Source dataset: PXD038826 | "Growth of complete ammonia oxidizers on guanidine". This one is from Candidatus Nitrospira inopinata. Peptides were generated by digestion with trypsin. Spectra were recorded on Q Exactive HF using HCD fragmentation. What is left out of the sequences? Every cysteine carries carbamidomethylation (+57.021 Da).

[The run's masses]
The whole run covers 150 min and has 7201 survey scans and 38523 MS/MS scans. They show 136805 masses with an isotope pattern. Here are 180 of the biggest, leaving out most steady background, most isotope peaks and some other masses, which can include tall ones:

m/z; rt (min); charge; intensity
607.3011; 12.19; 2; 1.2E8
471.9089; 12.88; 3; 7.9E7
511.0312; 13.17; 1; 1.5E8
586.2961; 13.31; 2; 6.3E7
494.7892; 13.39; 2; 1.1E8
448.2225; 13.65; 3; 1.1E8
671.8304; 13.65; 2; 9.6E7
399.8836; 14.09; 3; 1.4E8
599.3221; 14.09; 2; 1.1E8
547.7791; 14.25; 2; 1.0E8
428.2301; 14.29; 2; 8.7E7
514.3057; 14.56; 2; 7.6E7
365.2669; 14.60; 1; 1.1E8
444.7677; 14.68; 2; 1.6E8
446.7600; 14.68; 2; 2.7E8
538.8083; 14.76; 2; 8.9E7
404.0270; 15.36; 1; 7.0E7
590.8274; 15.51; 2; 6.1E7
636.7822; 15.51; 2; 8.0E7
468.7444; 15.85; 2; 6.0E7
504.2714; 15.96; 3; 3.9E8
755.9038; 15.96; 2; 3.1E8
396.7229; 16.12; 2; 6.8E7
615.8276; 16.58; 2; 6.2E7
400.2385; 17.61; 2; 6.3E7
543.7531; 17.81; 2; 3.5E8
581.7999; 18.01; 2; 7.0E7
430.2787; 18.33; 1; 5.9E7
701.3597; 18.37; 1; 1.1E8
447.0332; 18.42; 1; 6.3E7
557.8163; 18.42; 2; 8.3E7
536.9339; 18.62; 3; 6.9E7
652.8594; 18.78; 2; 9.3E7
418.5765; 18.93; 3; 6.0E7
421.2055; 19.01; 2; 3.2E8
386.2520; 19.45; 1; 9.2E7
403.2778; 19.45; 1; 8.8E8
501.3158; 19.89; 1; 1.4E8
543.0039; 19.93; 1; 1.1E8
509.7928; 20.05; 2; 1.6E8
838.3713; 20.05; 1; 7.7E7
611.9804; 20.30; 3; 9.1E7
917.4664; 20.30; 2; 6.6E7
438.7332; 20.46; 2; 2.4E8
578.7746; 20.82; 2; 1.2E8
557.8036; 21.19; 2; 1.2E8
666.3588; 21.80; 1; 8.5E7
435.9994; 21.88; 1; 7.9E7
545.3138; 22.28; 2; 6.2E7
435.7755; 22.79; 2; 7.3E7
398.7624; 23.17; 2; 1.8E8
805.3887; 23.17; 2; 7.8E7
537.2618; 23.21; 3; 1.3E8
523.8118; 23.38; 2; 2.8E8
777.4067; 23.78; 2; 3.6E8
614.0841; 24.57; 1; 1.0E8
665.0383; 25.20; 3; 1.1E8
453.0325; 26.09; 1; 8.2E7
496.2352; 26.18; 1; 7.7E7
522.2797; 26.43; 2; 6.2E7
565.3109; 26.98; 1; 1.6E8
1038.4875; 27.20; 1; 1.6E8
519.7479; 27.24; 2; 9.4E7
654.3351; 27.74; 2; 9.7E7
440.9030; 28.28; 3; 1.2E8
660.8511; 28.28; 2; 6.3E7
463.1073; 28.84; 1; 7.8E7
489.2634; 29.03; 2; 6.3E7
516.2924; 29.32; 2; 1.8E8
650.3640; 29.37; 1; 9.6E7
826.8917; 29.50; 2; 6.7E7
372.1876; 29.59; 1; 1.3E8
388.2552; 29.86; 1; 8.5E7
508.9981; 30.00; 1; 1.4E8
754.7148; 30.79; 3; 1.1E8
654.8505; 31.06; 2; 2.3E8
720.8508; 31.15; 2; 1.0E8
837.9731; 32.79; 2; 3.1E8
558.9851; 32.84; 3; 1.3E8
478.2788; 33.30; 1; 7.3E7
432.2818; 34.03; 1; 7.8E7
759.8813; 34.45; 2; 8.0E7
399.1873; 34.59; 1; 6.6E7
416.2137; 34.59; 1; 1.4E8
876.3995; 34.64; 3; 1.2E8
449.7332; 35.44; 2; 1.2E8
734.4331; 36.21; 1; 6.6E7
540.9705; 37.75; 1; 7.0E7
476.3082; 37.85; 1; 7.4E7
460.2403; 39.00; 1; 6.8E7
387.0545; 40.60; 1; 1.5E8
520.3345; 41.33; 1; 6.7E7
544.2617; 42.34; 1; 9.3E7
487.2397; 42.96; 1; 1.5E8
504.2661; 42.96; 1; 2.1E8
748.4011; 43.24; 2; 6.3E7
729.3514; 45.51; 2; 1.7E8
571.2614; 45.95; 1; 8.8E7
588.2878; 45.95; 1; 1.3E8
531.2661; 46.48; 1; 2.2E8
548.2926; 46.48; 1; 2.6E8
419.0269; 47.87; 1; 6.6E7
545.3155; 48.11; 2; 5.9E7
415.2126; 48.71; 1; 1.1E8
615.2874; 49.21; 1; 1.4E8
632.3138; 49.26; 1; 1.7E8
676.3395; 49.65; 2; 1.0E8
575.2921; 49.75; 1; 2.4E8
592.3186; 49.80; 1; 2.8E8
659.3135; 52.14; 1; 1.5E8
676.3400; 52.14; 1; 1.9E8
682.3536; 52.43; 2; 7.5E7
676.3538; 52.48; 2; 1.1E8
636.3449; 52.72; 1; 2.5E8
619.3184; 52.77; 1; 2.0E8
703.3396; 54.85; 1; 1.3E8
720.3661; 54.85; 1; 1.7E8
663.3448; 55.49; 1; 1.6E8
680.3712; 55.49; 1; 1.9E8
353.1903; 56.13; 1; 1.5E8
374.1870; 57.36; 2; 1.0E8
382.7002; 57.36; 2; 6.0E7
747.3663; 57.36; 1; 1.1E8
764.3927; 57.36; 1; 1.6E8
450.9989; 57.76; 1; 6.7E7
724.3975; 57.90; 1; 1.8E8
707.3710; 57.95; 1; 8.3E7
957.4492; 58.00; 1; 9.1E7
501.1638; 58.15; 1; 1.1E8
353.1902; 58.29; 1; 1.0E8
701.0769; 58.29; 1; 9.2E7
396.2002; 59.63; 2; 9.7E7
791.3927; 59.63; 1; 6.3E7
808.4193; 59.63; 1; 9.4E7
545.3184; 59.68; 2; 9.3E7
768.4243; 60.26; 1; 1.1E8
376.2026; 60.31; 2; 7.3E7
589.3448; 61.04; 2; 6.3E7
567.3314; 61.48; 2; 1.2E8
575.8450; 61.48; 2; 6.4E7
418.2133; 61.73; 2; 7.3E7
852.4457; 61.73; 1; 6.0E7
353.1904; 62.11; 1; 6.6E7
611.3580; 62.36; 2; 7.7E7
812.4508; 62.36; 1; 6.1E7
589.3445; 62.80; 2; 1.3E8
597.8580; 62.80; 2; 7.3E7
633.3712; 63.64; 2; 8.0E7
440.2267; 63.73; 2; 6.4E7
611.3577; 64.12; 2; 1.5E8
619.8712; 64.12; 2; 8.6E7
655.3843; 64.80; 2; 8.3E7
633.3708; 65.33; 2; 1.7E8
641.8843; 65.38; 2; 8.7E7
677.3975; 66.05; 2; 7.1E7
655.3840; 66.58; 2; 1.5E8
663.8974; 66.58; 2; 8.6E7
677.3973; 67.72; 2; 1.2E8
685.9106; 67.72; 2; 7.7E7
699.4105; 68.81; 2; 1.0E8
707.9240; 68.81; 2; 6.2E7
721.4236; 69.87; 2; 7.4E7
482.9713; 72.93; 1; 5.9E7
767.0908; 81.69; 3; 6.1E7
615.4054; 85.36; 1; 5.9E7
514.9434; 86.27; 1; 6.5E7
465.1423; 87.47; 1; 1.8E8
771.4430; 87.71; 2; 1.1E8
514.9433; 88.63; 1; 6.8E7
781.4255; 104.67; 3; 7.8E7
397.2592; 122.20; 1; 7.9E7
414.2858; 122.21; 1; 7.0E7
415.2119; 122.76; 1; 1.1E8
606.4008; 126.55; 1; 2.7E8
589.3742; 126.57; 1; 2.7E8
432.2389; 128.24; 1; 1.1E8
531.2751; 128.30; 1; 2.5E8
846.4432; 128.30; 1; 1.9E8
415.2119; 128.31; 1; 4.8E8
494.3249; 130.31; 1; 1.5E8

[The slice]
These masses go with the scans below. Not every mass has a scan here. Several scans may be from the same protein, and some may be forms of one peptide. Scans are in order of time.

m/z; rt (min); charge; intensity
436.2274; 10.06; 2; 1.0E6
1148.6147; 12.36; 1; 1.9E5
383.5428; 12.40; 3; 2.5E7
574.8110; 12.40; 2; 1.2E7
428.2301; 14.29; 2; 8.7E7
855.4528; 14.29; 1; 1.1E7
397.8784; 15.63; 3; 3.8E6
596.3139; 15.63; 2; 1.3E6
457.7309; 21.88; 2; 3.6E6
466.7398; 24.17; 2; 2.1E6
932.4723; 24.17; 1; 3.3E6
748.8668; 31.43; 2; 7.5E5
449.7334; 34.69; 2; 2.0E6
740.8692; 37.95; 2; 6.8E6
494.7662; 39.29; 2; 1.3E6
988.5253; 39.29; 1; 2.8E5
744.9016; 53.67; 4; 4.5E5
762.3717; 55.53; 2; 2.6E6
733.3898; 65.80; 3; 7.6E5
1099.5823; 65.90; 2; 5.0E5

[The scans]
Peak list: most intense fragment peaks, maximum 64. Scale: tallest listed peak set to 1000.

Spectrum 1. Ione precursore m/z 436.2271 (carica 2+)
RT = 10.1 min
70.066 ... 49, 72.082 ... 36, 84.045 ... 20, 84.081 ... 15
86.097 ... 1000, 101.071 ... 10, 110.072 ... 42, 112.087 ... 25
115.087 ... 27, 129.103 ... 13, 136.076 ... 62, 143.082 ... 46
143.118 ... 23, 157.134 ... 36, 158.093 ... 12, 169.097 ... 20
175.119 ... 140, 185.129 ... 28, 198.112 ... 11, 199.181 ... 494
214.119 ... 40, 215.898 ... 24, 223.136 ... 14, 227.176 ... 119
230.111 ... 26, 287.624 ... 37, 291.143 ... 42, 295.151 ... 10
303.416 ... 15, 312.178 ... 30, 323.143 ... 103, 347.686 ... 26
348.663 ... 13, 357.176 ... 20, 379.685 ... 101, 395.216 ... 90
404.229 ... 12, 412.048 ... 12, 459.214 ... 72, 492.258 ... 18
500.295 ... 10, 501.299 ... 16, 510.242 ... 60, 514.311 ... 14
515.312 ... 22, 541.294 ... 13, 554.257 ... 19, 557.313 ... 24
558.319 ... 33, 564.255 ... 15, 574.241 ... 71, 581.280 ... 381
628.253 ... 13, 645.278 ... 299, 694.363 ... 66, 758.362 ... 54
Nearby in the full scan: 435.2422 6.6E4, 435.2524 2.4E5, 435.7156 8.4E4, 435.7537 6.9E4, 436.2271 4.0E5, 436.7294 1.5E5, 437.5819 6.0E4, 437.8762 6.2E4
Sequence: LLADM(ox)HR
Match confidence: confident
Labelled peaks: 86.097 [immonium L/I], 110.072 [immonium H], 112.087 [immonium R-NH3], 157.134 [internal LA-CO], 158.093 [y1-NH3], 175.119 [y1], 185.129 [internal LA], 199.181 [a2], 227.176 [b2], 287.624 [y4(2+)], 291.143 [y5-CH4SO(2+)], 295.151 [y2-NH3], 312.178 [y2], 323.143 [y5(2+)], 347.686 [y6-CH4SO(2+)], 379.685 [y6(2+)], 395.216 [y3-CH4SO], 404.229 [precursor-CH4SO(2+)], 459.214 [y3], 510.242 [y4-CH4SO], 574.241 [y4], 581.280 [y5-CH4SO], 628.253 [y5-NH3], 645.278 [y5], 694.363 [y6-CH4SO], 758.362 [y6]

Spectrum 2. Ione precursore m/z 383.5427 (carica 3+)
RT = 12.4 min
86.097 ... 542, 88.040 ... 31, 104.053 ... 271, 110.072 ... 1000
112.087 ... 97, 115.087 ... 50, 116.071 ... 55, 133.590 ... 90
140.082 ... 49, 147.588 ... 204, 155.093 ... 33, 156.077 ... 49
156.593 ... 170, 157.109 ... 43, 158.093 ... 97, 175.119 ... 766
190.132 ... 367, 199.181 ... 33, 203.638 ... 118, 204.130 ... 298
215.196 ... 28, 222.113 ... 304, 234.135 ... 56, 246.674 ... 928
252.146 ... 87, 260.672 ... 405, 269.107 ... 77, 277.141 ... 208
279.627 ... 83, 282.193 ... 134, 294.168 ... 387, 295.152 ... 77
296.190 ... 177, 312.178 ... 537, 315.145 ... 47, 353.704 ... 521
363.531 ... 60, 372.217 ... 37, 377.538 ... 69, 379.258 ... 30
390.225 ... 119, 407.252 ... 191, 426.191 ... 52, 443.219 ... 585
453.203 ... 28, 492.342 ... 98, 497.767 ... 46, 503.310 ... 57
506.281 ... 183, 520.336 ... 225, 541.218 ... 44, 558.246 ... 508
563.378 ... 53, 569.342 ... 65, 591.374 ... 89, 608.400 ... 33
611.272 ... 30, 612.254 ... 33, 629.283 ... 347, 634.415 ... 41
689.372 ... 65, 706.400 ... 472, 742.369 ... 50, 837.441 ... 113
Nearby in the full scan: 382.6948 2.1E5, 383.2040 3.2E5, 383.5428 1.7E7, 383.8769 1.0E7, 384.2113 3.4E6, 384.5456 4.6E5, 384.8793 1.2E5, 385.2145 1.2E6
Sequence: HRLLADMHR
Match confidence: confident
Labelled peaks: 86.097 [immonium L/I], 88.040 [immonium D], 104.053 [immonium M], 110.072 [immonium H], 112.087 [immonium R-NH3], 147.588 [b2(2+)], 156.593 [y2(2+)], 157.109 [y1-H2O], 158.093 [y1-NH3], 175.119 [y1], 204.130 [b3(2+)], 222.113 [y3(2+)], 260.672 [b4(2+)], 269.107 [internal MH], 277.141 [b2-NH3], 279.627 [y4(2+)], 294.168 [b2], 295.152 [y2-NH3], 296.190 [b5(2+)], 312.178 [y2], 315.145 [y5(2+)], 353.704 [b6(2+)], 377.538 [precursor-H2O(3+)], 379.258 [a3], 390.225 [b3-NH3], 407.252 [b3], 426.191 [y3-NH3], 443.219 [y3], 492.342 [a4], 497.767 [y8-NH3(2+)], 503.310 [b4-NH3], 506.281 [y8(2+)], 520.336 [b4], 541.218 [y4-NH3], 558.246 [y4], 563.378 [a5], 591.374 [b5], 611.272 [y5-H2O], 612.254 [y5-NH3], 629.283 [y5], 689.372 [b6-NH3], 706.400 [b6], 742.369 [y6], 837.441 [b7]

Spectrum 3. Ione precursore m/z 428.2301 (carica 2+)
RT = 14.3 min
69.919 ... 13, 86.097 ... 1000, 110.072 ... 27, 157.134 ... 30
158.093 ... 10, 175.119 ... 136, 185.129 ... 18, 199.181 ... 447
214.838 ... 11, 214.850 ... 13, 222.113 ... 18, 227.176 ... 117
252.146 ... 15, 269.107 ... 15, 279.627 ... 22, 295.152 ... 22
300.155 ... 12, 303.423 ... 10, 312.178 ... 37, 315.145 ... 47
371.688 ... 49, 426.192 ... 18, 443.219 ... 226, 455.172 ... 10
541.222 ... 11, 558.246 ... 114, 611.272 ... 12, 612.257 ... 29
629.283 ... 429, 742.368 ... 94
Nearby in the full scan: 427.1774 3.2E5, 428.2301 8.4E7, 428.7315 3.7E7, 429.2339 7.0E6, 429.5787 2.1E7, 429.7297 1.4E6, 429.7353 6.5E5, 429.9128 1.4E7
Relative to scan 1, this peptide measures about 15.99 Da lighter. Recurring here: scan 1's b2, y1 and y2. Moved by the same mass, divided by the ion's charge: scan 1's y3 to 443.219, y4 to 558.246, y4(2+) to 279.627, y5 to 629.283, y5(2+) to 315.145.
Sequence: LLADMHR
Match confidence: confident
Labelled peaks: 86.097 [immonium L/I], 110.072 [immonium H], 157.134 [internal LA-CO], 158.093 [y1-NH3], 175.119 [y1], 185.129 [internal LA], 199.181 [a2], 227.176 [b2], 269.107 [internal MH], 279.627 [y4(2+)], 295.152 [y2-NH3], 300.155 [internal LAD], 312.178 [y2], 315.145 [y5(2+)], 371.688 [y6(2+)], 426.192 [y3-NH3], 443.219 [y3], 455.172 [internal ADMH], 541.222 [y4-NH3], 558.246 [y4], 611.272 [y5-H2O], 612.257 [y5-NH3], 629.283 [y5], 742.368 [y6]

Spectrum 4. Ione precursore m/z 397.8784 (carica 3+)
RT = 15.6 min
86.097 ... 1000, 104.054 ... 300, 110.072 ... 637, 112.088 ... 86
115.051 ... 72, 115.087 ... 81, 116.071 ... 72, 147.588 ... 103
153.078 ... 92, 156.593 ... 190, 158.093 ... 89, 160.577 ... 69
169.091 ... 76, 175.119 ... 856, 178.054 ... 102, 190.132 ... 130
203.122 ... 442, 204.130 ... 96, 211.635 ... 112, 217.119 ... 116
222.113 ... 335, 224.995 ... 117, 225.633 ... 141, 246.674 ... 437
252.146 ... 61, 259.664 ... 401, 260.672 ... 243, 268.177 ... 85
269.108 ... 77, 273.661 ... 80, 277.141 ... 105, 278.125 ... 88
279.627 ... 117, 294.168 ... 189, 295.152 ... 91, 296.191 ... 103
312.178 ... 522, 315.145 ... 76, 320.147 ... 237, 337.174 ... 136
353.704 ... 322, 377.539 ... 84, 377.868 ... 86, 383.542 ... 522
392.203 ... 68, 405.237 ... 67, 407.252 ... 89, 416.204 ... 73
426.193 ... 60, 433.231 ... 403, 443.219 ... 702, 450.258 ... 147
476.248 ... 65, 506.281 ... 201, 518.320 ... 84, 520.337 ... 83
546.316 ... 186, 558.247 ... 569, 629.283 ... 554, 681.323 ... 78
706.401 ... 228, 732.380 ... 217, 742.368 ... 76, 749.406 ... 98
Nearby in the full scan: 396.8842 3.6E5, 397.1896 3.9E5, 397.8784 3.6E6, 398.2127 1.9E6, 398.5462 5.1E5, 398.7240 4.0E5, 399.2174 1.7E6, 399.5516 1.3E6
Compared with scan 2, the neutral mass is about 43.01 Da heavier. Recurring here: scan 2's y3, y3(2+), y4, y4(2+), y5, y5(2+), y6 and y8(2+). Shifted by that mass, divided by the ion's charge: scan 2's b2 to 337.174, b2(2+) to 169.091, b3 to 450.258, b3(2+) to 225.633, b6 to 749.406.
Sequence: (carb)-HRLLADMHR
Match confidence: probable
Labelled peaks: 86.097 [immonium L/I], 104.054 [immonium M], 110.072 [immonium H], 112.088 [immonium R-NH3], 153.078 [a1], 156.593 [y2(2+)], 158.093 [y1-NH3], 160.577 [b2-NH3(2+)], 169.091 [b2(2+)], 175.119 [y1], 217.119 [b3-NH3(2+)], 222.113 [y3(2+)], 225.633 [b3(2+)], 269.108 [internal MH], 273.661 [b4-NH3(2+)], 279.627 [y4(2+)], 294.168 [y2-H2O], 295.152 [y2-NH3], 312.178 [y2], 315.145 [y5(2+)], 320.147 [b2-NH3], 337.174 [b2], 392.203 [precursor-NH3(3+)], 426.193 [y3-NH3], 433.231 [b3-NH3], 443.219 [y3], 450.258 [b3], 506.281 [y8(2+)], 546.316 [b4-NH3], 558.247 [y4], 629.283 [y5], 732.380 [b6-NH3], 742.368 [y6], 749.406 [b6]

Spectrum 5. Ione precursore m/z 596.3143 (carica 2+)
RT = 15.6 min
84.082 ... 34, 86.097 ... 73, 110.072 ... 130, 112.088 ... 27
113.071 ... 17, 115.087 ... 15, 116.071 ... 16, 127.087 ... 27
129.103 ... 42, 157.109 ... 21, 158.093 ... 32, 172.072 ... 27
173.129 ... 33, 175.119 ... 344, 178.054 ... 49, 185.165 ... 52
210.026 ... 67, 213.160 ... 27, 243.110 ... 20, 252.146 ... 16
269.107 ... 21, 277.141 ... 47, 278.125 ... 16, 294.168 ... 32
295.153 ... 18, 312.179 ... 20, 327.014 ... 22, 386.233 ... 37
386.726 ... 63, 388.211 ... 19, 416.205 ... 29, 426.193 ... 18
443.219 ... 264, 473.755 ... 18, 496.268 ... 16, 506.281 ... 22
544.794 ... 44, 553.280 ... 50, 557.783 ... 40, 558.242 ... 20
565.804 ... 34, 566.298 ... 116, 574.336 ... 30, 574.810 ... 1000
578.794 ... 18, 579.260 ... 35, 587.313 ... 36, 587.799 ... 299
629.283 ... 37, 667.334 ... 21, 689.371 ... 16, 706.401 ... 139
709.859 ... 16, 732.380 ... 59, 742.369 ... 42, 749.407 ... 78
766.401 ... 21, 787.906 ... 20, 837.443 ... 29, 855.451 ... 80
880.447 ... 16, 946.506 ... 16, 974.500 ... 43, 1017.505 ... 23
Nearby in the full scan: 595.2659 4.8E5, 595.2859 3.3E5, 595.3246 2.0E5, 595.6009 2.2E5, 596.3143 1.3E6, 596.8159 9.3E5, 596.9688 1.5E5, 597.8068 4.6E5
Same neutral mass as scan 4, at another charge and at about the same time. The peaks in common include that scan's b6, y1, y2, y3, y4, y5, y6 and y8(2+).
Sequence: (carb)-HRLLADMHR
Match confidence: likely
Labelled peaks: 86.097 [immonium L/I], 110.072 [immonium H], 112.088 [immonium R-NH3], 157.109 [y1-H2O], 158.093 [y1-NH3], 175.119 [y1], 294.168 [y2-H2O], 295.153 [y2-NH3], 312.179 [y2], 426.193 [y3-NH3], 443.219 [y3], 506.281 [y8(2+)], 558.242 [y4], 587.313 [precursor-H2O(2+)], 587.799 [precursor-NH3(2+)], 629.283 [y5], 732.380 [b6-NH3], 742.369 [y6], 749.407 [b6], 837.443 [y7-H2O], 855.451 [y7], 880.447 [b7], 1017.505 [b8]

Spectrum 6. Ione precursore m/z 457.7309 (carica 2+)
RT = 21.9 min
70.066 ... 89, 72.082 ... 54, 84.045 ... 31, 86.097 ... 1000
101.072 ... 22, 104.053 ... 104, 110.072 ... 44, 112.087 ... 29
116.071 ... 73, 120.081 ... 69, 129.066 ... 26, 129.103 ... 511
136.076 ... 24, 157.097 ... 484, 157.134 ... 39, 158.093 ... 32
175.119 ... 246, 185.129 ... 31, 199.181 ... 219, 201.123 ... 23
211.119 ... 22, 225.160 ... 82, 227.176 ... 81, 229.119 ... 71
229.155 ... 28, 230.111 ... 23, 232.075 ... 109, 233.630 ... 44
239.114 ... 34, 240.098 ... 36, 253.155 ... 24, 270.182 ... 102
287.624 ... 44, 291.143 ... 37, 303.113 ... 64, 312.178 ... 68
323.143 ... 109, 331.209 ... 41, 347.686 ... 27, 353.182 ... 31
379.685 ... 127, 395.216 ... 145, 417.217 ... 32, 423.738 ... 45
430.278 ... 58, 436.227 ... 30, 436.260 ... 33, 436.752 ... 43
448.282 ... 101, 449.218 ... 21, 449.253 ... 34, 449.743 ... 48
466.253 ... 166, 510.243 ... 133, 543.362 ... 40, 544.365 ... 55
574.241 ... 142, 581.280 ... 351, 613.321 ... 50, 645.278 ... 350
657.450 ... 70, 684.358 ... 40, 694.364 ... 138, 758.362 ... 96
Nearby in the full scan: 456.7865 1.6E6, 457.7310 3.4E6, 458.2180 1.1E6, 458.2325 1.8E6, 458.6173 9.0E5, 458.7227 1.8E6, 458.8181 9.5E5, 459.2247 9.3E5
Relative to scan 1, the neutral mass is about 43.01 Da heavier. The peaks in common include that scan's y1, y2, y4, y4(2+), y5, y5(2+), y6 and y6(2+). Shifted by that mass: scan 1's b2 to 270.182.
Sequence: (carb)-LLADM(ox)HR
Match confidence: probable
Labelled peaks: 86.097 [immonium L/I], 104.053 [immonium M], 110.072 [immonium H], 112.087 [immonium R-NH3], 129.103 [a1], 157.097 [b1], 157.134 [internal LA-CO], 158.093 [y1-NH3], 175.119 [y1], 185.129 [internal LA], 270.182 [b2], 287.624 [y4(2+)], 291.143 [y5-CH4SO(2+)], 312.178 [y2], 323.143 [y5(2+)], 347.686 [y6-CH4SO(2+)], 379.685 [y6(2+)], 395.216 [y3-CH4SO], 449.218 [precursor-NH3(2+)], 510.243 [y4-CH4SO], 574.241 [y4], 581.280 [y5-CH4SO], 645.278 [y5], 694.364 [y6-CH4SO], 758.362 [y6]

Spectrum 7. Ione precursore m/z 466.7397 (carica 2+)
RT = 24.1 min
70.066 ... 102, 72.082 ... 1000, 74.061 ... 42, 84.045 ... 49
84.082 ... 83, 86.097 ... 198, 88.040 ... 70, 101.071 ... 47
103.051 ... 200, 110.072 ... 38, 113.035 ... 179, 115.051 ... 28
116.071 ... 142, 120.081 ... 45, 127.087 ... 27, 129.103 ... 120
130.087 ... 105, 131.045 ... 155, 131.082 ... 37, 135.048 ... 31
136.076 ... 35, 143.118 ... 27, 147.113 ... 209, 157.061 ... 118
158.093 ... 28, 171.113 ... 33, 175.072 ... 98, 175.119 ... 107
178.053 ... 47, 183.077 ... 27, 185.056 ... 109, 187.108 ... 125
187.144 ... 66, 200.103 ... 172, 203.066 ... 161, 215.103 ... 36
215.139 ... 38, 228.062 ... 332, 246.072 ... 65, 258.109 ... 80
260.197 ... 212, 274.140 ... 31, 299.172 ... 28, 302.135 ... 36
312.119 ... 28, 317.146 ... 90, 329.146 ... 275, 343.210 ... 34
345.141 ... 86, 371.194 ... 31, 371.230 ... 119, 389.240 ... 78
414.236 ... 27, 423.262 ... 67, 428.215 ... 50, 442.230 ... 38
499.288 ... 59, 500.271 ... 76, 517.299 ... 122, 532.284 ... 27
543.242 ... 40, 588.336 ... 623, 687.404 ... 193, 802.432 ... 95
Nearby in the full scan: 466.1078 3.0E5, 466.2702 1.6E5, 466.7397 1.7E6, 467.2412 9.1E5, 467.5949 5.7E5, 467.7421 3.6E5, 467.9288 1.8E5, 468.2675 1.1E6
Sequence: (carb)-SDVAQEIK
Match confidence: probable
Labelled peaks: 72.082 [immonium V], 84.045 [immonium E-H2O], 84.082 [immonium K-NH3], 86.097 [immonium L/I], 88.040 [immonium D], 101.071 [immonium Q], 103.051 [a1], 129.103 [y1-H2O], 130.087 [y1-NH3], 131.045 [b1], 143.118 [internal VA-CO], 147.113 [y1], 171.113 [internal VA], 187.108 [internal DV-CO], 200.103 [internal AQ], 215.103 [internal DV], 228.062 [b2-H2O], 246.072 [b2], 258.109 [internal QE], 260.197 [y2], 299.172 [internal VAQ], 317.146 [a3], 329.146 [internal AQE], 345.141 [b3], 371.194 [internal QEI], 371.230 [y3-H2O], 389.240 [y3], 428.215 [internal VAQE], 442.230 [internal AQEI], 499.288 [y4-H2O], 500.271 [y4-NH3], 517.299 [y4], 588.336 [y5], 687.404 [y6], 802.432 [y7]

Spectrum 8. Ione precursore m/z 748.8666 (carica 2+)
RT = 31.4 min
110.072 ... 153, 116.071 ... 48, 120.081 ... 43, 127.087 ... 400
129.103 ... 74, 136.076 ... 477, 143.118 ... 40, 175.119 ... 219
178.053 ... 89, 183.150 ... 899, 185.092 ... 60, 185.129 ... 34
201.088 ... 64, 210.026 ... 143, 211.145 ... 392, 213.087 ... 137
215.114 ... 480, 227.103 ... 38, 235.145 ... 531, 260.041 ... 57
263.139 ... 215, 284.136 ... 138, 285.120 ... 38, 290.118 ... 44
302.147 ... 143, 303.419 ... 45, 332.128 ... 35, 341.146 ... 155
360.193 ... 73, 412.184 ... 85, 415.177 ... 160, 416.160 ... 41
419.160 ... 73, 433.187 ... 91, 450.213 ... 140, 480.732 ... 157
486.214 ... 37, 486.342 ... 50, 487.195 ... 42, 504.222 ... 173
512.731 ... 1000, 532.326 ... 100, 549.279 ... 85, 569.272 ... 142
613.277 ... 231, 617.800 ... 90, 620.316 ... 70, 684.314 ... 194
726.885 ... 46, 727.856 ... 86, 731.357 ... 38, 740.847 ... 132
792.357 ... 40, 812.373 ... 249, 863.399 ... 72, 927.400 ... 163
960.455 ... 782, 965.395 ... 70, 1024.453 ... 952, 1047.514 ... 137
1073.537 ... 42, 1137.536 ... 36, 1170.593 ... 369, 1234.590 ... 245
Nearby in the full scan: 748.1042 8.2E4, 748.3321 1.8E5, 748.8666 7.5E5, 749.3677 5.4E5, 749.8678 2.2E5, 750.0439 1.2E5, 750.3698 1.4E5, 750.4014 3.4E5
Sequence: YVPLPDQAYGM(ox)AR
Match confidence: confident
Labelled peaks: 136.076 [immonium Y], 175.119 [y1], 183.150 [internal PL-CO], 185.092 [internal PD-CO], 211.145 [internal PL], 213.087 [internal PD], 235.145 [a2], 263.139 [b2], 341.146 [internal PDQ], 360.193 [b3], 412.184 [internal PDQA], 433.187 [y4-NH3], 450.213 [y4], 480.732 [y9-CH4SO(2+)], 504.222 [y9-NH3(2+)], 512.731 [y9(2+)], 549.279 [y5-CH4SO], 569.272 [y10(2+)], 613.277 [y5], 617.800 [y11(2+)], 620.316 [y6-CH4SO], 684.314 [y6], 812.373 [y7], 863.399 [y8-CH4SO], 927.400 [y8], 960.455 [y9-CH4SO], 1024.453 [y9], 1047.514 [b9], 1073.537 [y10-CH4SO], 1137.536 [y10], 1170.593 [y11-CH4SO], 1234.590 [y11]

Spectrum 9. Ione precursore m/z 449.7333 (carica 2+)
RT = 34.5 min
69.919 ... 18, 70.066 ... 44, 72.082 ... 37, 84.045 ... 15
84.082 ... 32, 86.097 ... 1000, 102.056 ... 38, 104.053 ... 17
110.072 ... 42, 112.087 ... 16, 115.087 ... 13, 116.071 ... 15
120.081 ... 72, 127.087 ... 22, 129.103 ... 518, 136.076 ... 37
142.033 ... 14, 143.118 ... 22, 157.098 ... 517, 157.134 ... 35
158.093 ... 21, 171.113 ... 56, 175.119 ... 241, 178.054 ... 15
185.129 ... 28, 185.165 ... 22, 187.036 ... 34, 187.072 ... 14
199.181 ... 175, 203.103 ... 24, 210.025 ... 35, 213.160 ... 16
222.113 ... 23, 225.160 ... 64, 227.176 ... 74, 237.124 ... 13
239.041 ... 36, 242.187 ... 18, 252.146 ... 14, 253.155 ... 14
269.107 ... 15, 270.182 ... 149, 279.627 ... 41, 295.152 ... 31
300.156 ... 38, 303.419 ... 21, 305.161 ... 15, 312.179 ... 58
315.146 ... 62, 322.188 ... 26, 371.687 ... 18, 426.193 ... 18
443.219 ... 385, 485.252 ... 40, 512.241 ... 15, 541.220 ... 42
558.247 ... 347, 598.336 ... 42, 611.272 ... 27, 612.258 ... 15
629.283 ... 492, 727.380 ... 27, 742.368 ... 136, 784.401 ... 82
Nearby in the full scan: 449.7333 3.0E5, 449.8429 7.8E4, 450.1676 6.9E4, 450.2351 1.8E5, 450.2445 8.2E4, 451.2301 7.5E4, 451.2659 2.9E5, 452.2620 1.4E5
Compared with scan 6, the neutral mass is about 16.00 Da lighter. Shared peaks include that scan's b1, b2, y1 and y2. Moved by the same mass, divided by the ion's charge: scan 6's y4 to 558.247, y4(2+) to 279.627, y5 to 629.283, y5(2+) to 315.146, y6 to 742.368.
Sequence: (carb)-LLADMHR
Match confidence: probable
Labelled peaks: 86.097 [immonium L/I], 104.053 [immonium M], 110.072 [immonium H], 112.087 [immonium R-NH3], 129.103 [a1], 157.098 [b1], 157.134 [internal LA-CO], 158.093 [y1-NH3], 175.119 [y1], 185.129 [internal LA], 187.072 [internal AD], 242.187 [a2], 269.107 [internal MH], 270.182 [b2], 279.627 [y4(2+)], 295.152 [y2-NH3], 300.156 [internal LAD], 312.179 [y2], 315.146 [y5(2+)], 371.687 [y6(2+)], 426.193 [y3-NH3], 443.219 [y3], 541.220 [y4-NH3], 558.247 [y4], 611.272 [y5-H2O], 612.258 [y5-NH3], 629.283 [y5], 742.368 [y6]

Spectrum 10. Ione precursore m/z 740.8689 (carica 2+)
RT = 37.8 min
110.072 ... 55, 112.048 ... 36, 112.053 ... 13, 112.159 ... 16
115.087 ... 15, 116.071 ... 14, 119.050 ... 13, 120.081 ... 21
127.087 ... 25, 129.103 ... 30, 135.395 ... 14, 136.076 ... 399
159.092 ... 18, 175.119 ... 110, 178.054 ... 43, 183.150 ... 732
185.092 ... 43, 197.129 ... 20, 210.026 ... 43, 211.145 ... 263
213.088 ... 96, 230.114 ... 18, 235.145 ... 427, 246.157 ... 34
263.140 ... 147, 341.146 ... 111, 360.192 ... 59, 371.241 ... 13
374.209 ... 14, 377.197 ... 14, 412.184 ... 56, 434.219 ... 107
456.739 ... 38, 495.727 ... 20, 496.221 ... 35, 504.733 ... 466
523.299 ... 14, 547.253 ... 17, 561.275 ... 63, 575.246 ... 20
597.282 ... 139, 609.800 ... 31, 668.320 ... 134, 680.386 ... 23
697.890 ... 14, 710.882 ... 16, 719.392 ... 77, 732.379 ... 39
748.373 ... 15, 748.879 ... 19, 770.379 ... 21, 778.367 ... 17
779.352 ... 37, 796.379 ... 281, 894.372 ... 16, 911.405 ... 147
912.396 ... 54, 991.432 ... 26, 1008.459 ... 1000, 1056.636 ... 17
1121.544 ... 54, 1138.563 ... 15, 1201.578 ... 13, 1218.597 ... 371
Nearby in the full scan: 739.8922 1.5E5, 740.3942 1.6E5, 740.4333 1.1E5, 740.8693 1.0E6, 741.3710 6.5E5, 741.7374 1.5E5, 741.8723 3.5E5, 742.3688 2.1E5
Against scan 8, this peptide measures about 16.00 Da lighter. Shared peaks include scan 8's b2, b3 and y1. Moved by the same mass: that scan's y4 to 434.219, y5 to 597.282, y6 to 668.320, y7 to 796.379, y8 to 911.405.
Sequence: YVPLPDQAYGMAR
Match confidence: confident
Labelled peaks: 136.076 [immonium Y], 175.119 [y1], 183.150 [internal PL-CO], 185.092 [internal PD-CO], 197.129 [internal VP], 211.145 [internal PL], 213.088 [internal PD], 235.145 [a2], 246.157 [y2], 263.140 [b2], 341.146 [internal PDQ], 360.192 [b3], 377.197 [y3], 412.184 [internal PDQA], 434.219 [y4], 495.727 [y9-H2O(2+)], 496.221 [y9-NH3(2+)], 504.733 [y9(2+)], 561.275 [y10(2+)], 575.246 [internal PDQAY], 597.282 [y5], 609.800 [y11(2+)], 668.320 [y6], 779.352 [y7-NH3], 796.379 [y7], 894.372 [y8-NH3], 911.405 [y8], 991.432 [y9-NH3], 1008.459 [y9], 1121.544 [y10], 1201.578 [y11-NH3], 1218.597 [y11]

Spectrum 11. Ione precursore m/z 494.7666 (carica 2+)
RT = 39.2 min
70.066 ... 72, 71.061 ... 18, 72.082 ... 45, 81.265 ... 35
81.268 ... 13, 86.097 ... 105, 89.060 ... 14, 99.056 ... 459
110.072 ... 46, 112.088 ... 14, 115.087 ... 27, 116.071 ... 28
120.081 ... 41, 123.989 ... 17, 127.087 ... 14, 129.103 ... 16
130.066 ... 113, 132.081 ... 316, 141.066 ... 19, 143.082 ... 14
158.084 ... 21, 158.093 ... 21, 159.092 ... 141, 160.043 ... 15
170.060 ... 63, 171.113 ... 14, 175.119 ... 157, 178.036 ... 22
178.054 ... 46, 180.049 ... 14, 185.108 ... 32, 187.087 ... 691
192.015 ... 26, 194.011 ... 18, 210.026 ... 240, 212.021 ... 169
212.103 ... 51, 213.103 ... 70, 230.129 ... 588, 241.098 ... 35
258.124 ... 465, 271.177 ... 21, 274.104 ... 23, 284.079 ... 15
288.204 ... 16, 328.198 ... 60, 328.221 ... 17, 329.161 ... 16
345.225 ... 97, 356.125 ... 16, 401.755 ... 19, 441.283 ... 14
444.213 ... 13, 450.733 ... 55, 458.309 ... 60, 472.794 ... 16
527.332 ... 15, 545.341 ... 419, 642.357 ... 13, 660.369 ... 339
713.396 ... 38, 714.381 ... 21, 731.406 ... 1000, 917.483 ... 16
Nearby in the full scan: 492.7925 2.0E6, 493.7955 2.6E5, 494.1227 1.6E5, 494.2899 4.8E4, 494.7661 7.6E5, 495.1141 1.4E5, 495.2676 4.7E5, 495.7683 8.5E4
Sequence: AWADSLGLR
Match confidence: confident
Labelled peaks: 86.097 [immonium L/I], 112.088 [immonium R-NH3], 158.093 [y1-NH3], 159.092 [immonium W], 171.113 [internal LG], 175.119 [y1], 230.129 [a2], 258.124 [b2], 271.177 [y2-NH3], 274.104 [internal ADS], 288.204 [y2], 328.198 [y3-NH3], 329.161 [b3], 345.225 [y3], 441.283 [y4-NH3], 450.733 [y8-NH3(2+)], 458.309 [y4], 527.332 [y5-H2O], 545.341 [y5], 642.357 [y6-H2O], 660.369 [y6], 713.396 [y7-H2O], 714.381 [y7-NH3], 731.406 [y7], 917.483 [y8]

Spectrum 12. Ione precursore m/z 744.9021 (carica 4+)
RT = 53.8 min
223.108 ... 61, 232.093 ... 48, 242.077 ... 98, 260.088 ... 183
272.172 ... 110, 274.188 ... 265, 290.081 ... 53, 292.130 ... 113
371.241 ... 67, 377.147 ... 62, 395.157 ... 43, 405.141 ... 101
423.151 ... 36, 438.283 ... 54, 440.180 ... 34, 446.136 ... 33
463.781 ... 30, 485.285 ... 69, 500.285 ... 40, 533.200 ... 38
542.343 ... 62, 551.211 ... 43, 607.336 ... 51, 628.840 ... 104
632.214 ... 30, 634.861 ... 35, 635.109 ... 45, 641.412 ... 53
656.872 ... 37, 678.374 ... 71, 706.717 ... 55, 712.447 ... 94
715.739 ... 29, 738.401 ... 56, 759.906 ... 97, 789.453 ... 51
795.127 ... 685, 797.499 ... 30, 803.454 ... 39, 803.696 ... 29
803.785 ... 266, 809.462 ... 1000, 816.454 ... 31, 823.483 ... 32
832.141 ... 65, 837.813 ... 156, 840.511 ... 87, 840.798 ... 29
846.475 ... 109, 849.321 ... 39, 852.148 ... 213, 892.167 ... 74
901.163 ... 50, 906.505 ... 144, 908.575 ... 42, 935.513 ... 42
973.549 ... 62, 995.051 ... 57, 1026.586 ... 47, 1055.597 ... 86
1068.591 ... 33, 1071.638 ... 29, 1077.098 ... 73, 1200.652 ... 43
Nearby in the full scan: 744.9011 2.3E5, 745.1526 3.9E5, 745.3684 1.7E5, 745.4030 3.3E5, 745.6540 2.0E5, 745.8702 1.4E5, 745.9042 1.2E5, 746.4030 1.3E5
Sequence: DGSYQPLARPLFIYVSAEAAK(carb)RPEVR
Match confidence: possible
Labelled peaks: 232.093 [a3], 242.077 [b3-H2O], 260.088 [b3], 274.188 [y2], 292.130 [internal YQ], 395.157 [a4], 405.141 [b4-H2O], 423.151 [b4], 438.283 [internal PLAR], 485.285 [y8(2+)], 500.285 [y4], 533.200 [b5-H2O], 551.211 [b5], 628.840 [y11(2+)], 678.374 [y12(2+)], 715.739 [y18(3+)], 759.906 [y13(2+)], 809.462 [y21(3+)], 816.454 [y14(2+)], 852.148 [y22(3+)], 906.505 [y23(3+)], 935.513 [y24(3+)], 995.051 [y17(2+)]

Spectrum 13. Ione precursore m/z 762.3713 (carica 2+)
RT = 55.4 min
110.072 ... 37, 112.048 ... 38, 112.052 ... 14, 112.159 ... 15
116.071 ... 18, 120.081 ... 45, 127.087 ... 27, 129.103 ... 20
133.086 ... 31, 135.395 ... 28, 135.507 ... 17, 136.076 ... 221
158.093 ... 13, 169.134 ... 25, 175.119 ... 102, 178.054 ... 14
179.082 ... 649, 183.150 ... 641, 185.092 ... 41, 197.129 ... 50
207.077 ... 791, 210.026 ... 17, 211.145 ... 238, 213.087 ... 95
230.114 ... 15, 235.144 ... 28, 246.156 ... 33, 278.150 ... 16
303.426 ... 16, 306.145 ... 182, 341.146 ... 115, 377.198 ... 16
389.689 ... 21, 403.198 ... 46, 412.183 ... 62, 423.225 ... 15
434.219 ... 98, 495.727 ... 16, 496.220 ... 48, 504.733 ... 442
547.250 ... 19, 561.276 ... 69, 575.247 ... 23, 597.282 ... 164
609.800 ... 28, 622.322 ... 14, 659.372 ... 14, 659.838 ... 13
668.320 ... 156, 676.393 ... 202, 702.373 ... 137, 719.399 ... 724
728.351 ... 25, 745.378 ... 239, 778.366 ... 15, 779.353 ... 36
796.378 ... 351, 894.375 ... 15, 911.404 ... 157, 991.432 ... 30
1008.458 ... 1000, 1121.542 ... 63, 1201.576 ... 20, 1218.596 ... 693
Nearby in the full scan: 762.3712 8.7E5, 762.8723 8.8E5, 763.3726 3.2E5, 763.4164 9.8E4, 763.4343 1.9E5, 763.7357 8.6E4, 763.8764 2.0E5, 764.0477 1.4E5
Relative to scan 10, this peptide measures about 43.00 Da heavier. Recurring here: scan 10's y7, y8, y9, y9(2+), y10, y10(2+), y11 and y11(2+). Shifted by that mass: scan 10's b2 to 306.145, b3 to 403.198.
Sequence: (carb)-YVPLPDQAYGMAR
Match confidence: probable
Labelled peaks: 136.076 [immonium Y], 158.093 [y1-NH3], 169.134 [internal VP-CO], 175.119 [y1], 179.082 [a1], 183.150 [internal PL-CO], 185.092 [internal PD-CO], 197.129 [internal VP], 207.077 [b1], 211.145 [internal PL], 213.087 [internal PD], 246.156 [y2], 278.150 [a2], 306.145 [b2], 341.146 [internal PDQ], 377.198 [y3], 403.198 [b3], 412.183 [internal PDQA], 423.225 [internal PLPD], 434.219 [y4], 495.727 [y9-H2O(2+)], 496.220 [y9-NH3(2+)], 504.733 [y9(2+)], 561.276 [y10(2+)], 575.247 [internal PDQAY], 597.282 [y5], 609.800 [y11(2+)], 622.322 [internal PLPDQA], 668.320 [y6], 779.353 [y7-NH3], 796.378 [y7], 894.375 [y8-NH3], 911.404 [y8], 991.432 [y9-NH3], 1008.458 [y9], 1121.542 [y10], 1201.576 [y11-NH3], 1218.596 [y11]

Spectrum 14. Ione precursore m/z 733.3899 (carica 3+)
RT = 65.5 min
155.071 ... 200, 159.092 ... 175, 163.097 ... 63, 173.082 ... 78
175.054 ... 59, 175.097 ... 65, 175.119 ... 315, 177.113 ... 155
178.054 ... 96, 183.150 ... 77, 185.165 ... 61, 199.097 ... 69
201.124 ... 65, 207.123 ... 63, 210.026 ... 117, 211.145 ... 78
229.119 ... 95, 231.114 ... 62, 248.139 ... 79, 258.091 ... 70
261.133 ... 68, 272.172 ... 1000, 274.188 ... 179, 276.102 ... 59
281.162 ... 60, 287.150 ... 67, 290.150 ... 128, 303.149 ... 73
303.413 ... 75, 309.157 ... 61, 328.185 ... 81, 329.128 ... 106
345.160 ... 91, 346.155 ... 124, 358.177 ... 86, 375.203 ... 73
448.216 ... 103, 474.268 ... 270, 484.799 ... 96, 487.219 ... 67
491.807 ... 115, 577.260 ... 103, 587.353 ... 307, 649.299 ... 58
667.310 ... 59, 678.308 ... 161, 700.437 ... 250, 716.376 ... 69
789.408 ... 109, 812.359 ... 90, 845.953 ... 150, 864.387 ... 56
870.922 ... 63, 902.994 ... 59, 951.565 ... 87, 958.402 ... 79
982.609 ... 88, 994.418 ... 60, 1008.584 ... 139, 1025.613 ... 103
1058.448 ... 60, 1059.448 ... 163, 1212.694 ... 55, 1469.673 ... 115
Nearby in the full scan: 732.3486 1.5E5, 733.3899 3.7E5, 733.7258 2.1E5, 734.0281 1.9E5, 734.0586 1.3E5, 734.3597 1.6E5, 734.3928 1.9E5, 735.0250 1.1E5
Sequence: QFVEYYLTEGPK(carb)LIAEVR
Match confidence: probable
Labelled peaks: 175.119 [y1], 248.139 [a2], 274.188 [y2], 358.177 [b3-NH3], 375.203 [b3], 474.268 [y4], 484.799 [y8(2+)], 487.219 [b4-NH3], 587.353 [y5], 649.299 [b5-H2O], 667.310 [b5], 700.437 [y6], 812.359 [b6-H2O], 951.565 [y8-NH3], 1008.584 [y9-NH3], 1025.613 [y9]

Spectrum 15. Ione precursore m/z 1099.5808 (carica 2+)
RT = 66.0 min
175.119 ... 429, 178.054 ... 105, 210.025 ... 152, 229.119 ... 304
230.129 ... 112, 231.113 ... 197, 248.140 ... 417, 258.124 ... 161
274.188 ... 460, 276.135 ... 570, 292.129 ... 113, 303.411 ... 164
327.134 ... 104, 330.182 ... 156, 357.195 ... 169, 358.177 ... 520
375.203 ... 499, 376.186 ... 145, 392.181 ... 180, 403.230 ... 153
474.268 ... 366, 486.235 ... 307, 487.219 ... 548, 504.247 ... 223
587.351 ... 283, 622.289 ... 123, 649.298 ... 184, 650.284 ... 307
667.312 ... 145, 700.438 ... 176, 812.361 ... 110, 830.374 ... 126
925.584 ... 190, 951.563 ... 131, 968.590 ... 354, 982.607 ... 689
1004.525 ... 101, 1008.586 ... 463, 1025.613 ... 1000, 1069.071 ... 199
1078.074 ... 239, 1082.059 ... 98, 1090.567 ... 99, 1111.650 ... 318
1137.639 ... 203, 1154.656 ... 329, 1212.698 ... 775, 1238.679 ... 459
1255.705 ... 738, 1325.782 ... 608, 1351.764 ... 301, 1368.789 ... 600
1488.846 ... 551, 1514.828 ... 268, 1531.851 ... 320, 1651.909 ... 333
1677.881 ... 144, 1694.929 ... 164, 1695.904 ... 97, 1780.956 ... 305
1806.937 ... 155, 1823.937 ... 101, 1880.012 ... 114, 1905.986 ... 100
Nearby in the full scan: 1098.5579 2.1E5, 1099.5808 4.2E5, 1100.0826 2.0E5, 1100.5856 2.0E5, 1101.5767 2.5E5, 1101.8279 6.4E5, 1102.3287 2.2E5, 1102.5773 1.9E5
The same neutral mass as scan 14, at another charge and at about the same time. Shared peaks include scan 14's b3, b5, y1, y2, y4, y5, y6 and y9.
Sequence: QFVEYYLTEGPK(carb)LIAEVR
Match confidence: probable
Labelled peaks: 175.119 [y1], 229.119 [internal VE], 248.140 [a2], 258.124 [b2-H2O], 274.188 [y2], 276.135 [b2], 327.134 [internal YY], 357.195 [b3-H2O], 358.177 [b3-NH3], 375.203 [b3], 376.186 [internal FVE], 392.181 [internal VEY], 403.230 [y3], 474.268 [y4], 486.235 [b4-H2O], 487.219 [b4-NH3], 504.247 [b4], 587.351 [y5], 649.298 [b5-H2O], 650.284 [b5-NH3], 667.312 [b5], 700.438 [y6], 812.361 [b6-H2O], 830.374 [b6], 951.563 [y8-NH3], 968.590 [y8], 1008.586 [y9-NH3], 1025.613 [y9], 1090.567 [precursor-H2O(2+)], 1137.639 [y10-NH3], 1154.656 [y10], 1238.679 [y11-NH3], 1255.705 [y11], 1351.764 [y12-NH3], 1368.789 [y12], 1514.828 [y13-NH3], 1531.851 [y13], 1677.881 [y14-NH3], 1694.929 [y14], 1806.937 [y15-NH3], 1905.986 [y16-NH3]

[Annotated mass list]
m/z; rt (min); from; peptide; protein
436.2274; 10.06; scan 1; LLADM(ox)HR; Peroxiredoxin (A0A0S4KMA8)
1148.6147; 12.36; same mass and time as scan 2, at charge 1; HRLLADMHR; Peroxiredoxin (A0A0S4KMA8)
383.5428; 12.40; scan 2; HRLLADMHR; Peroxiredoxin (A0A0S4KMA8)
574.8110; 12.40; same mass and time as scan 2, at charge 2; HRLLADMHR; Peroxiredoxin (A0A0S4KMA8)
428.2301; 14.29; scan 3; LLADMHR; Peroxiredoxin (A0A0S4KMA8)
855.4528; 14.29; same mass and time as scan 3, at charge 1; LLADMHR; Peroxiredoxin (A0A0S4KMA8)
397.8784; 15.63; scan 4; (carb)-HRLLADMHR; Peroxiredoxin (A0A0S4KMA8)
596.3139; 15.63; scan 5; (carb)-HRLLADMHR (uncertain); Peroxiredoxin (A0A0S4KMA8), if the peptide is right
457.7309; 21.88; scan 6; (carb)-LLADM(ox)HR; Peroxiredoxin (A0A0S4KMA8)
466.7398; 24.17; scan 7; (carb)-SDVAQEIK; Peroxiredoxin (A0A0S4KMA8)
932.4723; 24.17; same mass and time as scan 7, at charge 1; (carb)-SDVAQEIK; Peroxiredoxin (A0A0S4KMA8)
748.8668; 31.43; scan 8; YVPLPDQAYGM(ox)AR; Phosphate-binding protein (A0A0S4KSL8)
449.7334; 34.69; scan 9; (carb)-LLADMHR; Peroxiredoxin (A0A0S4KMA8)
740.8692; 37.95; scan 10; YVPLPDQAYGMAR; Phosphate-binding protein (A0A0S4KSL8)
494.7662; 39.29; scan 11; AWADSLGLR; Peroxiredoxin (A0A0S4KMA8)
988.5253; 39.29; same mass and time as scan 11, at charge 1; AWADSLGLR; Peroxiredoxin (A0A0S4KMA8)
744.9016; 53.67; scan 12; DGSYQPLARPLFIYVSAEAAK(carb)RPEVR (uncertain); Phosphate-binding protein (A0A0S4KSL8), if the peptide is right
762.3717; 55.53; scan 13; (carb)-YVPLPDQAYGMAR; Phosphate-binding protein (A0A0S4KSL8)
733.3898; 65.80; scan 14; QFVEYYLTEGPK(carb)LIAEVR; Phosphate-binding protein (A0A0S4KSL8)
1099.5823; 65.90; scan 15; QFVEYYLTEGPK(carb)LIAEVR; Phosphate-binding protein (A0A0S4KSL8)

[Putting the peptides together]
- Scans 1, 2, 3, 4, 6, 7, 9 and 11: 4 peptides of Peroxiredoxin (NITINOP_0519, A0A0S4KMA8, Candidatus Nitrospira). These scans cover residues 2-9 and 85-102 of its 156 residues. Scan 5 may belong here too.
- Scans 8, 10, 13, 14 and 15: 2 peptides of Phosphate-binding protein (NITINOP_1322, A0A0S4KSL8, Candidatus Nitrospira). These scans cover residues 274-304 of its 336 residues. Scan 12 may belong here too.